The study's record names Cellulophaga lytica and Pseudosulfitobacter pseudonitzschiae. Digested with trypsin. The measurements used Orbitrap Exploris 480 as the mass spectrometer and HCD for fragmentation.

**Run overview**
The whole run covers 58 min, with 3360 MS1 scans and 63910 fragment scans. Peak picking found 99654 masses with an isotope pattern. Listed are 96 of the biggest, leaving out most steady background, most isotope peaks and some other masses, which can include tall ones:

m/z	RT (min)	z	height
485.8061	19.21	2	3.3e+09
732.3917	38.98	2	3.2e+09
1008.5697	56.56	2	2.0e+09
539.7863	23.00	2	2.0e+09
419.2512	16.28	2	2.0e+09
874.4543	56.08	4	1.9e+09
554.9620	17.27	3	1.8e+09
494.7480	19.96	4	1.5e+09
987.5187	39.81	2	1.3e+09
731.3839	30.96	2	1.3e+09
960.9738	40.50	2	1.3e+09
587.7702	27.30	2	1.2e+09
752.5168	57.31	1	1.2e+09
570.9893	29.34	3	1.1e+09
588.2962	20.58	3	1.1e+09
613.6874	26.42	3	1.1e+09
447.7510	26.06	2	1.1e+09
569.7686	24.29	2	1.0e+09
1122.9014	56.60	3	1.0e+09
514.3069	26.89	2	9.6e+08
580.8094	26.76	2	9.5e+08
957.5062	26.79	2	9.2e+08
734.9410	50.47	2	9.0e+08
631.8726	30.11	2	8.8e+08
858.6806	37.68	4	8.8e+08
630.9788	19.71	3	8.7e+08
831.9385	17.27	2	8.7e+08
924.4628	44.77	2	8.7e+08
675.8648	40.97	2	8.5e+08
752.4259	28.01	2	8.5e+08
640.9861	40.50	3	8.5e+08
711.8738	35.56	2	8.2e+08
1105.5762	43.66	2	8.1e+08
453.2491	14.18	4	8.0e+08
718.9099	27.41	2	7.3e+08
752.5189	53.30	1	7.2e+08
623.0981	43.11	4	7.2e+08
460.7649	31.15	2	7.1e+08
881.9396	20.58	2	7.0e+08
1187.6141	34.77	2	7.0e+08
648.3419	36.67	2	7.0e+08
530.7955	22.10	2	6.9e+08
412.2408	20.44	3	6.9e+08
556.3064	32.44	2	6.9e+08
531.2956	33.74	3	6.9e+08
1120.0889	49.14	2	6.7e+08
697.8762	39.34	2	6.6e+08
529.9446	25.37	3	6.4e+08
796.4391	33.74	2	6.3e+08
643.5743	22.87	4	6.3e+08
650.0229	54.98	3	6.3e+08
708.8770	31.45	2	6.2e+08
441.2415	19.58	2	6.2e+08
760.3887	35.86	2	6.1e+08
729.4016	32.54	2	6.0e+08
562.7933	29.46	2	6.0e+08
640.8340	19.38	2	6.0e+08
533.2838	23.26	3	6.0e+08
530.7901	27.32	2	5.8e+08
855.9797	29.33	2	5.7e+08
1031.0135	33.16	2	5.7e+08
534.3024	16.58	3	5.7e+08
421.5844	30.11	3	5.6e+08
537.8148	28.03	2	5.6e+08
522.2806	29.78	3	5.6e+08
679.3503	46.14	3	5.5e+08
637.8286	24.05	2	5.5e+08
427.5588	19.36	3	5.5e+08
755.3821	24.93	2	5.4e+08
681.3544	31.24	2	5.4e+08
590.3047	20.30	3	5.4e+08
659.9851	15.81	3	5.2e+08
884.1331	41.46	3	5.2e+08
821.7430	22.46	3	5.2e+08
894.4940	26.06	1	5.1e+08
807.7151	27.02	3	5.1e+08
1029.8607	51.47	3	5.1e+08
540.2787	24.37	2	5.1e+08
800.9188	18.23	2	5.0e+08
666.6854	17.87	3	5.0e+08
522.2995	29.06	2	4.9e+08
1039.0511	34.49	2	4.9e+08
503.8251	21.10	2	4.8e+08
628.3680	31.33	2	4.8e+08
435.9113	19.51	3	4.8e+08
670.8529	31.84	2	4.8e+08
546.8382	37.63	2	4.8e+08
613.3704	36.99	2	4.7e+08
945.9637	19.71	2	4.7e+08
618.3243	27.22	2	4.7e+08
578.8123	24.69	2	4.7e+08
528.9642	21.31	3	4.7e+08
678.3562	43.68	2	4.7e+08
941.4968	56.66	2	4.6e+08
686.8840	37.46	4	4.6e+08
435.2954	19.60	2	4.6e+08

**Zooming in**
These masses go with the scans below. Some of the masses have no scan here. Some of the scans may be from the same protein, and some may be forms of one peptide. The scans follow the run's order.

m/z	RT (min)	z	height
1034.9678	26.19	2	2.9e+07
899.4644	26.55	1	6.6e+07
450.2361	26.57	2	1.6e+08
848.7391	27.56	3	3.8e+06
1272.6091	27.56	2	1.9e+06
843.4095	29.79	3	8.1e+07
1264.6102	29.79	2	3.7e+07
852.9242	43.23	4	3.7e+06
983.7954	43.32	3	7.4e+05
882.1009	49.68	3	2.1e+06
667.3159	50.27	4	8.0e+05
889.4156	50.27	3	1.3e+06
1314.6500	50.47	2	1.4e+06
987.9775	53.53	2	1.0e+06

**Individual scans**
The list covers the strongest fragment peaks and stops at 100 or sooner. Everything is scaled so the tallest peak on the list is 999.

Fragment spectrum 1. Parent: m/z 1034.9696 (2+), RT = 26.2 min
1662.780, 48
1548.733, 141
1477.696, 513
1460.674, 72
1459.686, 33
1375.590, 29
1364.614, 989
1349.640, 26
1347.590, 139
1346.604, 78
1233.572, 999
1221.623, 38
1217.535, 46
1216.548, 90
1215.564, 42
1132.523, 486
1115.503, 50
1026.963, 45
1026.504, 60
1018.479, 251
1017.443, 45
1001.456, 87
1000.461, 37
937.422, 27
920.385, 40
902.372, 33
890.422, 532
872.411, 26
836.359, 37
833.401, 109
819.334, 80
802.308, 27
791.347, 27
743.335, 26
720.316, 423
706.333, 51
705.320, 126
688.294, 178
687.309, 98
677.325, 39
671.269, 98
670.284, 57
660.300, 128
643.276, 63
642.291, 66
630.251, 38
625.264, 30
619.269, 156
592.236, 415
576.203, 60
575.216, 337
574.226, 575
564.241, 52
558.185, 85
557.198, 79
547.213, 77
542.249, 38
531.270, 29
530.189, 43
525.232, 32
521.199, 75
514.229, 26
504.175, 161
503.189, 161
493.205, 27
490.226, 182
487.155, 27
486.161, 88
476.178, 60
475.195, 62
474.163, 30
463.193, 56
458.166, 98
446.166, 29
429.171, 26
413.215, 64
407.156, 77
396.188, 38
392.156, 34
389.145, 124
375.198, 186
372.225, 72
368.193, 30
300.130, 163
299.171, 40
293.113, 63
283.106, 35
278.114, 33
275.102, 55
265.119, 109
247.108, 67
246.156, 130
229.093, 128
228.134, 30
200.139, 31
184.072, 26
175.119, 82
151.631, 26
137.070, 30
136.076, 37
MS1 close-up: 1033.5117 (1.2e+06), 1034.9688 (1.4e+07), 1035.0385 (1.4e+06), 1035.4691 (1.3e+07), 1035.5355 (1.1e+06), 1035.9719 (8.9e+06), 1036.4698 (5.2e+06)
Labelled peaks:
y1 +R 175.119
y2 +A 246.156
y3 +E 375.198
y4 +D 490.226
y5 +E 619.269
y6 +T 720.316
y7 +L 833.401
y8 +G 890.422
y9 +Q 1018.479
y10 +N 1132.523
y11 +T 1233.572
y12 +M 1364.614
y13 +L 1477.696
y14 +A 1548.733
y15 +N 1662.780
b2 +EY 293.113
b3 +N 407.156
b4 +N 521.199
b5 +A 592.236
b6 +L 705.320
b7 +M 836.359
y8-H2O 872.411
y9-H2O 1000.461
y9-NH3 1001.456
y10-NH3 1115.503
y11-H2O 1215.564
y11-NH3 1216.548
y12-H2O 1346.604
y12-NH3 1347.590
y13-H2O 1459.686
y13-NH3 1460.674
b2-H2O 275.102
b3-H2O 389.145
b4-H2O 503.189
b4-NH3 504.175
b5-H2O 574.226
b6-H2O 687.309
b6-NH3 688.294
b7-NH3 819.334
b8-NH3 920.385
a2 265.119
a4 493.205
a5 564.241
a6 677.325
int(NN) 229.093
int(YN) 278.114
int(NAL) 299.171
int(NNA) 300.130
int(YNN) 392.156
int(NNAL) 413.215
int(YNNA) 463.193
int(MTNQ) 475.195
Imm-Y 136.076
Likeliest peptide: EYNNALMTNQGLTEDEAR - confident
Source protein: Cytochrome c class I (Celly_1057, F0RET1)

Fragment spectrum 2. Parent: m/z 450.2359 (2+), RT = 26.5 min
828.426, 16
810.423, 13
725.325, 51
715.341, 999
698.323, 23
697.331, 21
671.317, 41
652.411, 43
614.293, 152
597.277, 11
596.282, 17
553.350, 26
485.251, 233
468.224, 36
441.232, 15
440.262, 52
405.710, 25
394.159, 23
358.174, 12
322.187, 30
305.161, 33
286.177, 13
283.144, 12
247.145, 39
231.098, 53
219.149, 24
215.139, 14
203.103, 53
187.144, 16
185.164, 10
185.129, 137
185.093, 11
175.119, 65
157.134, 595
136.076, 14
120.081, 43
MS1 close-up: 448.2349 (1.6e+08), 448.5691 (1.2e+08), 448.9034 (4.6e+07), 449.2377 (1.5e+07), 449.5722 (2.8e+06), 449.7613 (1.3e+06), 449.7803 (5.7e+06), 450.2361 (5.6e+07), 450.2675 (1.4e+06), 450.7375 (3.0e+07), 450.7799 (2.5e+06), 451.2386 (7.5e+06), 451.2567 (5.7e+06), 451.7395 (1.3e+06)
Labelled peaks:
y1 +R 175.119
y2 +F 322.187
y3 +Y 485.251
y4 +E 614.293
y5 +T 715.341
y5²⁺ 358.174
y6 +I 828.426
b2 +AI 185.129
b3 +T 286.177
y2-NH3 305.161
y3-NH3 468.224
y4-H2O 596.282
y5-H2O 697.331
y6-H2O²⁺ 405.710
a2 157.134
precursor-H2O²⁺ 441.232
int(IT-CO) 187.144
int(TE-CO) 203.103
int(IT) 215.139
int(TE) 231.098
int(TEY) 394.159
Imm-F 120.081
Imm-Y 136.076
Likeliest peptide: AITEYFR - confident
Source protein: Cytochrome c class I (Celly_1057, F0RET1)

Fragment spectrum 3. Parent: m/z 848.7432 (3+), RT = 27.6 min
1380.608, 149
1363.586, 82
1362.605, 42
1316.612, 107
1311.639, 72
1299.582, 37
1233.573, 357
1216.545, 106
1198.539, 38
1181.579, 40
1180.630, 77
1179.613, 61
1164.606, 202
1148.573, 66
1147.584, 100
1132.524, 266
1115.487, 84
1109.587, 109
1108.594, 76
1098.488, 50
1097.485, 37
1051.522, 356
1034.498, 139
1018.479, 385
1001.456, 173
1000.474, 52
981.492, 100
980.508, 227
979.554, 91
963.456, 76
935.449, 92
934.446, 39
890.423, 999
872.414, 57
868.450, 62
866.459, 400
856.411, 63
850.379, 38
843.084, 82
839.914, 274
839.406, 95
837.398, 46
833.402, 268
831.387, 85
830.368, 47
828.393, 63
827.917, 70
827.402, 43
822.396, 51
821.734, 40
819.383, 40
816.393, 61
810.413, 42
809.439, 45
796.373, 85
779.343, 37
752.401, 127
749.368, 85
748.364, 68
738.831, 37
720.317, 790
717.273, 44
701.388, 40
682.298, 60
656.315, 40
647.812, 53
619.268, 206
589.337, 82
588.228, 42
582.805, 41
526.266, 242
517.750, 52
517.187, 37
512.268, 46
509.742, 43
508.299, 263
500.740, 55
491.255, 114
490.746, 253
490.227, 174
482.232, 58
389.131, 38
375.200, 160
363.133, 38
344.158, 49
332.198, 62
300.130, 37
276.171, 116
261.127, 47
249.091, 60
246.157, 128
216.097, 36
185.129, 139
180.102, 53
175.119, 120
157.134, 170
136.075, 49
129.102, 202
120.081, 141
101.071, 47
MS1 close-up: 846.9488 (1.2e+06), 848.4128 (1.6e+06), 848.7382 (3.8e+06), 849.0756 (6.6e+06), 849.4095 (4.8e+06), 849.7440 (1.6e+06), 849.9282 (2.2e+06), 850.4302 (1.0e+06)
Compared with scan 1, the neutral mass is about 475.28 Da heavier. Shared peaks include scan 1's y4, y5, y6, y7, y8, y9, y10 and y11. Moved by the same mass: scan 1's b7 to 1311.639 (b11 here).
Labelled peaks:
y1 +R 175.119
y2 +A 246.157
y3 +E 375.200
y4 +D 490.227
y5 +E 619.268
y6 +T 720.317
y7 +L 833.402
y8 +G 890.423
y9 +Q 1018.479
y9²⁺ 509.742
y10 +N 1132.524
y11 +T 1233.573
y12 +M[Oxidation] 1380.608
b2 +AL 185.129
b3 +F 332.198
b5 +KE 589.337
b6 +Y 752.401
b8²⁺ +NN 490.746
b9 +A 1051.522
b9²⁺ 526.266
b10 +L 1164.606
b10²⁺ 582.805
b11 +M[Oxidation] 1311.639
b15²⁺ 856.411
y8-H2O 872.414
y9-H2O 1000.474
y9-NH3 1001.456
y9-H2O²⁺ 500.740
y11-NH3 1216.545
y12-CH4SO 1316.612
y12-H2O 1362.605
y12-NH3 1363.586
y12-NH3²⁺ 682.298
y13-NH3²⁺ 738.831
b8-NH3²⁺ 482.232
b9-NH3 1034.498
b9-NH3²⁺ 517.750
b10-NH3 1147.584
b11-NH3²⁺ 647.812
b14-NH3²⁺ 819.383
a2 157.134
int(TN) 216.097
int(M[Oxidation]T) 249.091
int(LM[Oxidation]) 261.127
int(FK) 276.171
int(NNA) 300.130
int(TNQ) 344.158
int(M[Oxidation]TN) 363.133
Imm-Q 101.071
Imm-F 120.081
Imm-Y 136.075
Likeliest peptide: ALFKEYNNALM[Oxidation]TNQGLTEDEAR - confident
Source protein: Cytochrome c class I (Celly_1057, F0RET1)
Likely interfering peptide: ASDDQAEIGGMIPHVR/2 at m/z 848.41, with b4 389.131, y4 508.299, b5 517.187, b6 588.228, b7 717.273, y9 979.554, y10 1108.594

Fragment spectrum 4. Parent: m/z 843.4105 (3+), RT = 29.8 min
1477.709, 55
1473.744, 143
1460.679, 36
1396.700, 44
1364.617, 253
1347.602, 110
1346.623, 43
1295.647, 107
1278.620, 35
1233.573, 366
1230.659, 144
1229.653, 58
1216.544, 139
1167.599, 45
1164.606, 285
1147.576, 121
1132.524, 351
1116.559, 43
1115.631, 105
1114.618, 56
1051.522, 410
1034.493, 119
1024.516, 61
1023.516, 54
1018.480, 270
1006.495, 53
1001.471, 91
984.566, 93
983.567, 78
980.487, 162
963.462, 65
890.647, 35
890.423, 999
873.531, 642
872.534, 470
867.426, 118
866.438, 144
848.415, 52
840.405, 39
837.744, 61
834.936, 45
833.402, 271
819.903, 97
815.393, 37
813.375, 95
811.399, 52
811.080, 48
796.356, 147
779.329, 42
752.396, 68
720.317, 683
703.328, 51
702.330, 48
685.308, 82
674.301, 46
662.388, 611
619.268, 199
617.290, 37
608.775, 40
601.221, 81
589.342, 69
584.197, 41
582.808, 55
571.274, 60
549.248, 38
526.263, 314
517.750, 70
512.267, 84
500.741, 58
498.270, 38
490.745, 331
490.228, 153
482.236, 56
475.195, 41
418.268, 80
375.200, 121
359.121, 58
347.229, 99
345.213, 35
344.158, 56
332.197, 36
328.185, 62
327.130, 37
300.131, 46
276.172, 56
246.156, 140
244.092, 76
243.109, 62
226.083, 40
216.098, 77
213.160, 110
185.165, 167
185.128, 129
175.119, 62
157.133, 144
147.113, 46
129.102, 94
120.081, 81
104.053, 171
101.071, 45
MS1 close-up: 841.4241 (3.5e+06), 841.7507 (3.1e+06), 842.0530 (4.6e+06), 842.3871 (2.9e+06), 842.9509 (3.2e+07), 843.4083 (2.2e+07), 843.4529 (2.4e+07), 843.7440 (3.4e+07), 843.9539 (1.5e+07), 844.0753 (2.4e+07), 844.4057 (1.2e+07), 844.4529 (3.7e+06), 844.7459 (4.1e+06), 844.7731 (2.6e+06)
Against scan 3, this peptide measures about 16.00 Da lighter. The peaks in common include scan 3's y4, y5, y6, y7, y8, y9, y10 and y11. Shifted by that mass, divided by the ion's charge: scan 3's b11 to 1295.647, b15²⁺ to 848.415, y12 to 1364.617.
Labelled peaks:
y1 +R 175.119
y2 +A 246.156
y3 +E 375.200
y4 +D 490.228
y5 +E 619.268
y6 +T 720.317
y7 +L 833.402
y8 +G 890.423
y9 +Q 1018.480
y10 +N 1132.524
y11 +T 1233.573
y11²⁺ 617.290
y12 +M 1364.617
y13 +L 1477.709
b2 +AL 185.128
b3 +F 332.197
b5 +KE 589.342
b6 +Y 752.396
b7 +N 866.438
b8 +N 980.487
b8²⁺ 490.745
b9 +A 1051.522
b9²⁺ 526.263
b10 +L 1164.606
b10²⁺ 582.808
b11 +M 1295.647
b12 +T 1396.700
b14²⁺ +NQ 819.903
b15²⁺ +G 848.415
y7-H2O 815.393
y9-H2O²⁺ 500.741
y11-NH3 1216.544
y11-NH3²⁺ 608.775
y12-NH3 1347.602
y12-NH3²⁺ 674.301
y13-NH3 1460.679
b8-NH3 963.462
b8-NH3²⁺ 482.236
b9-NH3 1034.493
b9-NH3²⁺ 517.750
b10-NH3 1147.576
b11-NH3 1278.620
a2 157.133
int(TN) 216.098
int(NQ) 243.109
int(FK) 276.172
int(NNA) 300.131
int(TNQ) 344.158
int(MTNQ) 475.195
Imm-Q 101.071
Imm-M 104.053
Imm-F 120.081
Likeliest peptide: ALFKEYNNALMTNQGLTEDEAR - confident
Source protein: Cytochrome c class I (Celly_1057, F0RET1)
Likely interfering peptide: IVDQDNQPIPFATVK/2 at m/z 842.95, with y1 147.113, b2 213.160, b3 328.185, y3 347.229, y4 418.268, b5 571.274, y6 662.388, b7 813.375, b9 1023.516, y11 1229.653

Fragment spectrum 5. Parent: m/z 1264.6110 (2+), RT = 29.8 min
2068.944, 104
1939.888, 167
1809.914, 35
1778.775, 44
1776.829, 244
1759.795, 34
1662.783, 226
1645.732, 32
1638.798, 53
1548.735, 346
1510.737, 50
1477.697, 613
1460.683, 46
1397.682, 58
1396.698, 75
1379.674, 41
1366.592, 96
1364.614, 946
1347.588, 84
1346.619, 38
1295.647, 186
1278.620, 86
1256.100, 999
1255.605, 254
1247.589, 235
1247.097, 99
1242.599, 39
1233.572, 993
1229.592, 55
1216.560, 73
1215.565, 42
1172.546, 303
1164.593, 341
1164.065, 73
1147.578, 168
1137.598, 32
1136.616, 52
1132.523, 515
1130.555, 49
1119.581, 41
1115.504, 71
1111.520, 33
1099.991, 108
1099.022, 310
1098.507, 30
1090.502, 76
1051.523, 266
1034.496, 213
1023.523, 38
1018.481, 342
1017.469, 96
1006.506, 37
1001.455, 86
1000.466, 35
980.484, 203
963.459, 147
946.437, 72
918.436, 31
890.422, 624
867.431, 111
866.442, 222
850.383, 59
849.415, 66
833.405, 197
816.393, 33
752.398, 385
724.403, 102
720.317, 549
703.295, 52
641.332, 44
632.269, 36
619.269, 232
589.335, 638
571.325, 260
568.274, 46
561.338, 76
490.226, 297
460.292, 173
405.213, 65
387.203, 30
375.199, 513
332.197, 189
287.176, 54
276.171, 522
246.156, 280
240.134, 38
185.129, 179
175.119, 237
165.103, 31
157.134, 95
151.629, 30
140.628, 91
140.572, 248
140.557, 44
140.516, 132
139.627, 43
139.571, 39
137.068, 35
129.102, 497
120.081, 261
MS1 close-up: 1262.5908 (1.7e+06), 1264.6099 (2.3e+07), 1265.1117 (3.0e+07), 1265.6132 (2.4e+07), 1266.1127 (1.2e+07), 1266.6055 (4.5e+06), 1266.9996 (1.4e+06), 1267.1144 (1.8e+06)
The same neutral mass as scan 4, in a different charge state and at about the same time. Recurring here: that scan's y6, y7, y8, y9, y10, y11, y12 and y13.
Labelled peaks:
y1 +R 175.119
y2 +A 246.156
y3 +E 375.199
y4 +D 490.226
y5 +E 619.269
y6 +T 720.317
y7 +L 833.405
y8 +G 890.422
y9 +Q 1018.481
y10 +N 1132.523
y11 +T 1233.572
y12 +M 1364.614
y13 +L 1477.697
y14 +A 1548.735
y15 +N 1662.783
y16 +N 1776.829
y17 +Y 1939.888
y18 +E 2068.944
y19²⁺ +K 1099.022
y20²⁺ +F 1172.546
b2 +AL 185.129
b3 +F 332.197
b4 +K 460.292
b5 +E 589.335
b6 +Y 752.398
b7 +N 866.442
b8 +N 980.484
b9 +A 1051.523
b11 +LM 1295.647
b12 +T 1396.698
b13 +N 1510.737
b14 +Q 1638.798
y6-NH3 703.295
y9-H2O 1000.466
y9-NH3 1001.455
y10-NH3 1115.504
y11-H2O 1215.565
y12-NH3 1347.588
y16-NH3 1759.795
y19-NH3²⁺ 1090.502
b5-H2O 571.325
b7-NH3 849.415
b8-NH3 963.459
b9-NH3 1034.496
b10-NH3 1147.578
b11-NH3 1278.620
b12-NH3 1379.674
a2 157.134
a5 561.338
a6 724.403
a9 1023.523
precursor-H2O²⁺ 1255.605
precursor-NH3²⁺ 1256.100
int(FK) 276.171
int(FKE-H2O) 387.203
int(FKE) 405.213
int(FKEY) 568.274
Imm-F 120.081
Likeliest peptide: ALFKEYNNALMTNQGLTEDEAR - confident
Source protein: Cytochrome c class I (Celly_1057, F0RET1)

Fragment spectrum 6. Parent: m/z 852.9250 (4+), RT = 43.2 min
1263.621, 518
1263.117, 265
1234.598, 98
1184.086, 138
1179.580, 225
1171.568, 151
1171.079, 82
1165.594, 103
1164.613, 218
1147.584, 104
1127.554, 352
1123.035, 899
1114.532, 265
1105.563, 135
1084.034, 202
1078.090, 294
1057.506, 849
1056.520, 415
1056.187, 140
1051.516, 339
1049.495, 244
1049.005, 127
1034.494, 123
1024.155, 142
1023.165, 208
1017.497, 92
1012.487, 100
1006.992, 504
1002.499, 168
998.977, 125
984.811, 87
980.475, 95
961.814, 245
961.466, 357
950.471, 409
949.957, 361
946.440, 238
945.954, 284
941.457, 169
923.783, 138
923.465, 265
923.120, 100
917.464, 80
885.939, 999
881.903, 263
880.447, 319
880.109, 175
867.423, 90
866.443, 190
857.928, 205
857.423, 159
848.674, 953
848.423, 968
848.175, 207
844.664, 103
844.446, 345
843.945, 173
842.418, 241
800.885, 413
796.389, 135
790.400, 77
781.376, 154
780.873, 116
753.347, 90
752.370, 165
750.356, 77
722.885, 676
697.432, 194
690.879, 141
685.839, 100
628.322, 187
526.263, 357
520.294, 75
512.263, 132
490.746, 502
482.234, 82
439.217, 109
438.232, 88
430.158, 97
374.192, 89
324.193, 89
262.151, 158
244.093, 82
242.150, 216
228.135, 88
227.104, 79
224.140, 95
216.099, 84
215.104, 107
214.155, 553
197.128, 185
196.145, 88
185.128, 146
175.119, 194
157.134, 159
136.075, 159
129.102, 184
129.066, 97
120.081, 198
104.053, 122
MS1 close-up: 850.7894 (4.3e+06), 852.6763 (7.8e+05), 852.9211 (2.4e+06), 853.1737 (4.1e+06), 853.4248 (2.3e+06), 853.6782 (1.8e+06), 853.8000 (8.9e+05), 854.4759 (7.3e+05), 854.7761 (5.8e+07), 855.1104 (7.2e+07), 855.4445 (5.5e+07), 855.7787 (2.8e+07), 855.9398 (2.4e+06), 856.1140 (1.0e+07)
Relative to scan 4, this peptide measures about 880.46 Da heavier. Shared peaks include that scan's b7, b8, b8²⁺, b9, b9²⁺, b10, b15²⁺ and y1. Moved by the same mass, divided by the ion's charge: that scan's y11²⁺ to 1057.506 (y18²⁺ here).
Labelled peaks:
y1 +R 175.119
y10²⁺ 628.322
y11²⁺ +D 685.839
y12²⁺ +E 750.356
y13²⁺ +T 800.885
y14²⁺ +L 857.423
y15²⁺ +G 885.939
y16²⁺ +Q 949.957
y17²⁺ +N 1006.992
y18²⁺ +T 1057.506
y19²⁺ +M 1123.035
y20²⁺ +L 1179.580
b2 +AL 185.128
b7 866.443
b8 +N 980.475
b8²⁺ 490.746
b9 +A 1051.516
b9²⁺ 526.263
b10 +L 1164.613
b15²⁺ 848.423
y16-NH3²⁺ 941.457
y18-NH3²⁺ 1049.005
y19-NH3²⁺ 1114.532
y20-NH3²⁺ 1171.079
y22-H2O²⁺ 1263.117
y22-NH3²⁺ 1263.621
b8-NH3²⁺ 482.234
b9-NH3 1034.494
b10-NH3 1147.584
a2 157.134
precursor-NH3⁴⁺ 848.674
int(TN) 216.099
Imm-M 104.053
Imm-F 120.081
Imm-Y 136.075
y14²⁺ M+1 857.928
Likeliest peptide: ALFKEYNNALMTNQGLTEDEARAITEYFR - confident
Source protein: Cytochrome c class I (Celly_1057, F0RET1)

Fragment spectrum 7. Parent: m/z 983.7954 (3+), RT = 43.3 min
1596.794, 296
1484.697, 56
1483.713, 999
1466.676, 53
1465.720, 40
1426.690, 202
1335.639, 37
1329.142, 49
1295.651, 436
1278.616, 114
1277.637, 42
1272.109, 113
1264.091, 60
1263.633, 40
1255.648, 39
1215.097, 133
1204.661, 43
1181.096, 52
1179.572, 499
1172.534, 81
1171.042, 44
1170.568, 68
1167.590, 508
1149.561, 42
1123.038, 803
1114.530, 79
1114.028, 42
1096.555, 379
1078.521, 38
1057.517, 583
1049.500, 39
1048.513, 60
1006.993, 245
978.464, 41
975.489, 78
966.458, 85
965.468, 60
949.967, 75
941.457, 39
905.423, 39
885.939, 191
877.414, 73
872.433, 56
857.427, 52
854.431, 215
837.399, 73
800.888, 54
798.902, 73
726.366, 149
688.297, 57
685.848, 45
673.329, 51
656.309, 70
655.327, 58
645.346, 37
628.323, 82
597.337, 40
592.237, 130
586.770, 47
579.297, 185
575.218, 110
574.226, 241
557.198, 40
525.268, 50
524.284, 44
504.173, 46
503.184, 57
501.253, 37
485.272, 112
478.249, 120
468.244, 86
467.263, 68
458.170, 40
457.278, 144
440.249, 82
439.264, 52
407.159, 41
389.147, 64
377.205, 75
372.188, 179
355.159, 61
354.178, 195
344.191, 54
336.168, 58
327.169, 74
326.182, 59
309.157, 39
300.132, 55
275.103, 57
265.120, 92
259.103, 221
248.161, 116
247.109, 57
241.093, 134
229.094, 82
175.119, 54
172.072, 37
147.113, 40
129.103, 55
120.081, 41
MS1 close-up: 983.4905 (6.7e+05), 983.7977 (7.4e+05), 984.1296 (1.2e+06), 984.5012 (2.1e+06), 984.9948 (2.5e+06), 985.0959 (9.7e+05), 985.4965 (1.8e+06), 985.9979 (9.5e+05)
Compared with scan 6, the neutral mass is about 459.31 Da lighter. Recurring here: scan 6's y13²⁺, y14²⁺, y15²⁺, y16²⁺, y17²⁺, y18²⁺, y19²⁺ and y20²⁺.
Labelled peaks:
y1 +R 175.119
y10 1255.648
y10²⁺ 628.323
y11²⁺ +D 685.848
y13²⁺ +TE 800.888
y14²⁺ +L 857.427
y15²⁺ +G 885.939
y16²⁺ +Q 949.967
y17²⁺ +N 1006.993
y18²⁺ +T 1057.517
y19²⁺ +M 1123.038
y20²⁺ +L 1179.572
y21²⁺ +A 1215.097
y22²⁺ +N 1272.109
y23²⁺ +N 1329.142
b3 +EYN 407.159
b5 +NA 592.237
y15-NH3²⁺ 877.414
y16-NH3²⁺ 941.457
y18-H2O²⁺ 1048.513
y19-H2O²⁺ 1114.028
y19-NH3²⁺ 1114.530
y20-H2O²⁺ 1170.568
b2-H2O 275.103
b3-H2O 389.147
b4-H2O 503.184
b4-NH3 504.173
b5-H2O 574.226
b5-NH3 575.218
b6-NH3 688.297
a2 265.120
int(NNA) 300.132
Imm-F 120.081
Likeliest peptide: EYNNALMTNQGLTEDEARAITEYFR - confident
Source protein: Cytochrome c class I (Celly_1057, F0RET1)
Likely interfering peptide: GNSLLGMQALEQFTTETK/2 at m/z 984.49, with y1 147.113, b2 172.072, y2 248.161, b3 259.103, b4 372.188, y3 377.205, y4 478.249, b5 485.272, y5 579.297, y6 726.366, y7 854.431, b9 872.433, y9 1096.555, y10 1167.590, y11 1295.651, y12 1426.690, y13 1483.713, y14 1596.794

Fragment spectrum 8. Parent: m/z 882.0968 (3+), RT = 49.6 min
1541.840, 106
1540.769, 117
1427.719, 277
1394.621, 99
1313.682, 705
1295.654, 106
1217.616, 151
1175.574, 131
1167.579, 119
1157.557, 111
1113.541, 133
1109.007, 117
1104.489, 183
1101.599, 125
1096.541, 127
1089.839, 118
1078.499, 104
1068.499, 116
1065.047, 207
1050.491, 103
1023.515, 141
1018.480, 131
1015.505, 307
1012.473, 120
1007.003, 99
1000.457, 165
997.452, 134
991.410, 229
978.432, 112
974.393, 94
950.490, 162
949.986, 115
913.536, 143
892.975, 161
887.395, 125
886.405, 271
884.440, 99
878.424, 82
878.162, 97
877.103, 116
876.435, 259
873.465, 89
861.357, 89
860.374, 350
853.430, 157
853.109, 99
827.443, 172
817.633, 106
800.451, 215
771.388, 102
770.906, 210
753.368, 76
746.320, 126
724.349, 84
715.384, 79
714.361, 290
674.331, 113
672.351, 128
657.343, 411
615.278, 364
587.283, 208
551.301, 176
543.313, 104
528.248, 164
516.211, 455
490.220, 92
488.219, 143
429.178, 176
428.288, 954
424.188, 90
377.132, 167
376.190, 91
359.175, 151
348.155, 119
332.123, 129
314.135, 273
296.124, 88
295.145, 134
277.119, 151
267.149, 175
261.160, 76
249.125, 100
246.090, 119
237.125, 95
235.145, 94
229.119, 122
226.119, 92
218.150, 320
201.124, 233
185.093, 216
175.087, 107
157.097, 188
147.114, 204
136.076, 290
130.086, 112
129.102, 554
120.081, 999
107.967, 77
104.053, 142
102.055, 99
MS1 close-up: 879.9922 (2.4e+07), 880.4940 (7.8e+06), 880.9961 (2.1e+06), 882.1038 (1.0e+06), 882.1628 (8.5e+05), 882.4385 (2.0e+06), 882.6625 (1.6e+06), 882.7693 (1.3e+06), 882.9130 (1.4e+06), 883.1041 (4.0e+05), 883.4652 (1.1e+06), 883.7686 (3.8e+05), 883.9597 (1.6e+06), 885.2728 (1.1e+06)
Labelled peaks:
y1 +K 147.114
y2 +A 218.150
y4 +PI 428.288
y5 +D 543.313
y6 +E 672.351
y7 +K 800.451
y8 +L 913.536
y10 +GM 1101.599
y10²⁺ 551.301
y12 +PD 1313.682
y12²⁺ 657.343
y13 +N 1427.719
y13²⁺ 714.361
y14²⁺ +L 770.906
y15²⁺ +I 827.443
y16²⁺ +M 892.975
y17²⁺ +N 949.986
y18²⁺ +M 1015.505
y19²⁺ +V 1065.047
b2 +SP 185.093
b3 +E 314.135
b4 +W[Oxidation] 516.211
b5 +V 615.278
b6 +M 746.320
b7 +N 860.374
b8 +M 991.410
b9 +I 1104.489
b19²⁺ 1109.007
y1-H2O 129.102
y1-NH3 130.086
y2-NH3 201.124
y12-H2O 1295.654
y18-NH3²⁺ 1007.003
y20-NH3²⁺ 1157.557
b3-H2O 296.124
a2 157.097
a5 587.283
precursor-NH3³⁺ 876.435
int(MN) 246.090
int(EW[Oxidation]) 332.123
int(NMI) 359.175
int(MNM) 377.132
int(PEW[Oxidation]) 429.178
int(PEW[Oxidation]V) 528.248
Imm-E 102.055
Imm-M 104.053
y17²⁺ M+1 950.490
Likeliest peptide: SPEW[Oxidation]VMNMILNPDGMLKEDPIAK - fairly confident
Source protein: Cytochrome c class I (Celly_1057, F0RET1)

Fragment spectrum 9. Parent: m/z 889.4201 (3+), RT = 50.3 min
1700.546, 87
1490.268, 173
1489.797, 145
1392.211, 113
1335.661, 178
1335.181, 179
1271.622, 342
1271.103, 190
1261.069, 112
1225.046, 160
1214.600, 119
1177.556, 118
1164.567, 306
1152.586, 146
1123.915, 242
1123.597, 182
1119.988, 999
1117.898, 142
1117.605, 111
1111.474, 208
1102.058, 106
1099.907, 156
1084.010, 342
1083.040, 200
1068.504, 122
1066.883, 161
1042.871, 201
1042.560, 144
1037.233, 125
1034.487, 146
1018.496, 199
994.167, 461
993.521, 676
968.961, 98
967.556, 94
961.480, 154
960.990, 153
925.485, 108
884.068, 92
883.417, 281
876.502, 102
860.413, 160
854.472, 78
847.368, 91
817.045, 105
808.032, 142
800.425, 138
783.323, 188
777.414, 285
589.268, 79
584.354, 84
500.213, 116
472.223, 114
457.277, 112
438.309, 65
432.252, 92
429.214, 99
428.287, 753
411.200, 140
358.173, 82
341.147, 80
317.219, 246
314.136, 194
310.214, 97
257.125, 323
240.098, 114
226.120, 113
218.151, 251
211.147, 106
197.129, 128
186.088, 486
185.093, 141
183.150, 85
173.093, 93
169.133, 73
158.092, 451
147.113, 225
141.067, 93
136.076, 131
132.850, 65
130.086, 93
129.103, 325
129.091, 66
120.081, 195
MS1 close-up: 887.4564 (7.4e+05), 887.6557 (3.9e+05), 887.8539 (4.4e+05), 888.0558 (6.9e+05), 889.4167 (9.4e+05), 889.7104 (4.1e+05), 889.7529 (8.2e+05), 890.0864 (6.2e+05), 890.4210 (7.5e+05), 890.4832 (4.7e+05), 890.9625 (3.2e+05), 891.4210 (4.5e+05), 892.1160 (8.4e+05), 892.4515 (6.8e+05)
Labelled peaks:
y1 +K 147.113
y2 +A 218.151
y4 +PI 428.287
y8²⁺ 457.277
y17²⁺ 968.961
y18²⁺ +M 1034.487
y19²⁺ +V 1084.010
y22³⁺ +PEW 860.413
b2 +SP 185.093
b3 +E 314.136
b4 +W 500.213
b19²⁺ 1119.988
b21²⁺ +PI 1225.046
y1-H2O 129.103
y1-NH3 130.086
b19-NH3²⁺ 1111.474
a4 472.223
precursor-H2O³⁺ 883.417
Likeliest peptide: SPEWVMNMILNPDGMLKEDPIAK with a calcium ion in place of two protons (+37.947 Da); the site is not settled - tentative
Source protein: Cytochrome c class I (Celly_1057, F0RET1), if the peptide is right

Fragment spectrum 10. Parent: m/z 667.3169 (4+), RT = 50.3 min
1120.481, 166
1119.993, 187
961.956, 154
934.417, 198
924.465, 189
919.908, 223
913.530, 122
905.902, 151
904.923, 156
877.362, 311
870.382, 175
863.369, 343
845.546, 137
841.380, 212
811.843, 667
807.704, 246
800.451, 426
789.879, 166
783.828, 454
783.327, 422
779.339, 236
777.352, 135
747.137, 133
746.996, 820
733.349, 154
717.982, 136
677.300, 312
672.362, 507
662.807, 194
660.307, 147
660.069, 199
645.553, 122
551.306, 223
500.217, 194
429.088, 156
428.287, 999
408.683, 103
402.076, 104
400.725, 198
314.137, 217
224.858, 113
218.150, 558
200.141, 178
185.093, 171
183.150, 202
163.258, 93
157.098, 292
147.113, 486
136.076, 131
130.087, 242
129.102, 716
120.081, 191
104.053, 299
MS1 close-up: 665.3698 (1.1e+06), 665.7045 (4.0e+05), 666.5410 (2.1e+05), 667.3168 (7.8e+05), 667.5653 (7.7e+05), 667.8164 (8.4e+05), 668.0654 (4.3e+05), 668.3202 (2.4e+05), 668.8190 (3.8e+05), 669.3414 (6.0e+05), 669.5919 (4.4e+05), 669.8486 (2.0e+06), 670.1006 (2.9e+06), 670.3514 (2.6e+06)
Compared with scan 8, this peptide measures about 21.97 Da heavier. Shared peaks include that scan's b3, y1, y2, y4, y6, y7, y8 and y10²⁺. Shifted by that mass, divided by the ion's charge: that scan's b19²⁺ to 1119.993.
Labelled peaks:
y1 +K 147.113
y2 +A 218.150
y4 +PI 428.287
y6 +ED 672.362
y7 +K 800.451
y7²⁺ 400.725
y8 +L 913.530
y10²⁺ +GM 551.306
y13²⁺ +NPD[Cation:Ca] 733.349
y14²⁺ +L 789.879
b2 +SP 185.093
b3 +E 314.137
b4 +W 500.217
b19²⁺ 1119.993
y1-H2O 129.102
y1-NH3 130.087
y2-H2O 200.141
a2 157.098
precursor-H2O⁴⁺ 662.807
Imm-M 104.053
Likeliest peptide: SPEWVMNMILNPDGMLKEDPIAK, carrying a calcium ion in place of two protons (+37.947 Da) at an undetermined site - fairly confident
Source protein: Cytochrome c class I (Celly_1057, F0RET1)

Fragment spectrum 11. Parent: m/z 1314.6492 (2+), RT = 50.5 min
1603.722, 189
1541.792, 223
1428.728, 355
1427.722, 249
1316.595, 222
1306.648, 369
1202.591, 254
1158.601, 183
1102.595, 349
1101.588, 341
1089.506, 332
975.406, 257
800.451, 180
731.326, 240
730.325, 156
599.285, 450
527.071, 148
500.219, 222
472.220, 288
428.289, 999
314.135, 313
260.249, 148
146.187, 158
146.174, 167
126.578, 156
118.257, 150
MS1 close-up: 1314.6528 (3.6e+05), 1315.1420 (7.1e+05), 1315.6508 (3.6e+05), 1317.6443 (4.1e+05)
Compared with scan 8, the neutral mass is about 15.98 Da lighter. The peaks in common include scan 8's b3, y4, y7, y10 and y13. Shifted by that mass: that scan's b4 to 500.219, b5 to 599.285, b6 to 730.325, b8 to 975.406.
Labelled peaks:
y4 428.289
y7 +KED 800.451
y10 +GML 1101.588
y13 +NPD 1427.722
b3 +SPE 314.135
b4 +W 500.219
b5 +V 599.285
b6 +M 730.325
b8 +NM 975.406
a4 472.220
y10 M+1 1102.595
y13 M+1 1428.728
Likeliest peptide: SPEWVMNMILNPDGMLKEDPIAK - fairly confident
Source protein: Cytochrome c class I (Celly_1057, F0RET1)

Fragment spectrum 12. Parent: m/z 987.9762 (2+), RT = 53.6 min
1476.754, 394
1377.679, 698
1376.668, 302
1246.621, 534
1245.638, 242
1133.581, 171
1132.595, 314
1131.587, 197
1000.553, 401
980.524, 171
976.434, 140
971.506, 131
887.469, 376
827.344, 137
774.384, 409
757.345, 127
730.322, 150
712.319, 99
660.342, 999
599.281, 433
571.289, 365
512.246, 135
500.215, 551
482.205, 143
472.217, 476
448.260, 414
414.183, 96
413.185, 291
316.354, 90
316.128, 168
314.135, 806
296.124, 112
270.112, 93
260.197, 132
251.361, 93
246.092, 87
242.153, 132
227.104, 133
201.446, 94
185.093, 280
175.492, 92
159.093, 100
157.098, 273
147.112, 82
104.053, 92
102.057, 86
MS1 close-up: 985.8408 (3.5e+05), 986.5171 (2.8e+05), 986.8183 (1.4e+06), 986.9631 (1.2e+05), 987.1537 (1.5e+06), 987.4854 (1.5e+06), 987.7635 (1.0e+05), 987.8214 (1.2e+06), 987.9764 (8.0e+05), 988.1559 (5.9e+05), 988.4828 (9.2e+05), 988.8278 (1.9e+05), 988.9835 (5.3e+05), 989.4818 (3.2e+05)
Against scan 11, the neutral mass is about 653.35 Da lighter. Shared peaks include that scan's b3, b4, b5 and b6. Moved by the same mass: scan 11's y13 to 774.384 (y7 here).
Labelled peaks:
y1 +K 147.112
y2 +L 260.197
y4 +GM 448.260
y6 +PD 660.342
y7 +N 774.384
y8 +L 887.469
y9 +I 1000.553
y10 +M 1131.587
y11 +N 1245.638
y12 +M 1376.668
b2 +SP 185.093
b3 +E 314.135
b4 +W 500.215
b5 +V 599.281
b6 +M 730.322
y7-NH3 757.345
b3-H2O 296.124
b4-H2O 482.205
b6-H2O 712.319
b7-NH3 827.344
a2 157.098
a4 472.217
a5 571.289
int(PE) 227.104
int(MN) 246.092
int(EW) 316.128
int(PEW) 413.185
Imm-E 102.057
Imm-M 104.053
Imm-W 159.093
Likeliest peptide: SPEWVMNMILNPDGMLK - confident
Source protein: Cytochrome c class I (Celly_1057, F0RET1)

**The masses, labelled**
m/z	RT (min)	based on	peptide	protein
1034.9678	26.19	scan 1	EYNNALMTNQGLTEDEAR	Cytochrome c class I (F0RET1)
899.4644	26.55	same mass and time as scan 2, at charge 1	AITEYFR	Cytochrome c class I (F0RET1)
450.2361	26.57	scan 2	AITEYFR	Cytochrome c class I (F0RET1)
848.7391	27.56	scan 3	ALFKEYNNALM[Oxidation]TNQGLTEDEAR	Cytochrome c class I (F0RET1)
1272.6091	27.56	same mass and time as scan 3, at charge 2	ALFKEYNNALM[Oxidation]TNQGLTEDEAR	Cytochrome c class I (F0RET1)
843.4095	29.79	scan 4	ALFKEYNNALMTNQGLTEDEAR	Cytochrome c class I (F0RET1)
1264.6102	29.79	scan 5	ALFKEYNNALMTNQGLTEDEAR	Cytochrome c class I (F0RET1)
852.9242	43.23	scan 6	ALFKEYNNALMTNQGLTEDEARAITEYFR	Cytochrome c class I (F0RET1)
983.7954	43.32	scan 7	EYNNALMTNQGLTEDEARAITEYFR	Cytochrome c class I (F0RET1)
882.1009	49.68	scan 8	SPEW[Oxidation]VMNMILNPDGMLKEDPIAK	Cytochrome c class I (F0RET1)
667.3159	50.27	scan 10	SPEWVMNMILNPDGMLKEDPIAK plus a calcium ion in place of two protons (+37.947 Da), site not determined	Cytochrome c class I (F0RET1)
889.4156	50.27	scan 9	SPEWVMNMILNPDGMLKEDPIAK, carrying a calcium ion in place of two protons (+37.947 Da) at an undetermined site (only a guess)	Cytochrome c class I (F0RET1), if the peptide is right
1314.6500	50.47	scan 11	SPEWVMNMILNPDGMLKEDPIAK	Cytochrome c class I (F0RET1)
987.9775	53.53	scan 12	SPEWVMNMILNPDGMLK	Cytochrome c class I (F0RET1)

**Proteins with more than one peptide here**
- Scans 1, 2, 3, 4, 5, 6, 7, 8, 10, 11 and 12: 7 peptides of Cytochrome c class I (Celly_1057, F0RET1). These scans cover residues 107-158 of its 160 residues. Scan 9 may belong here too.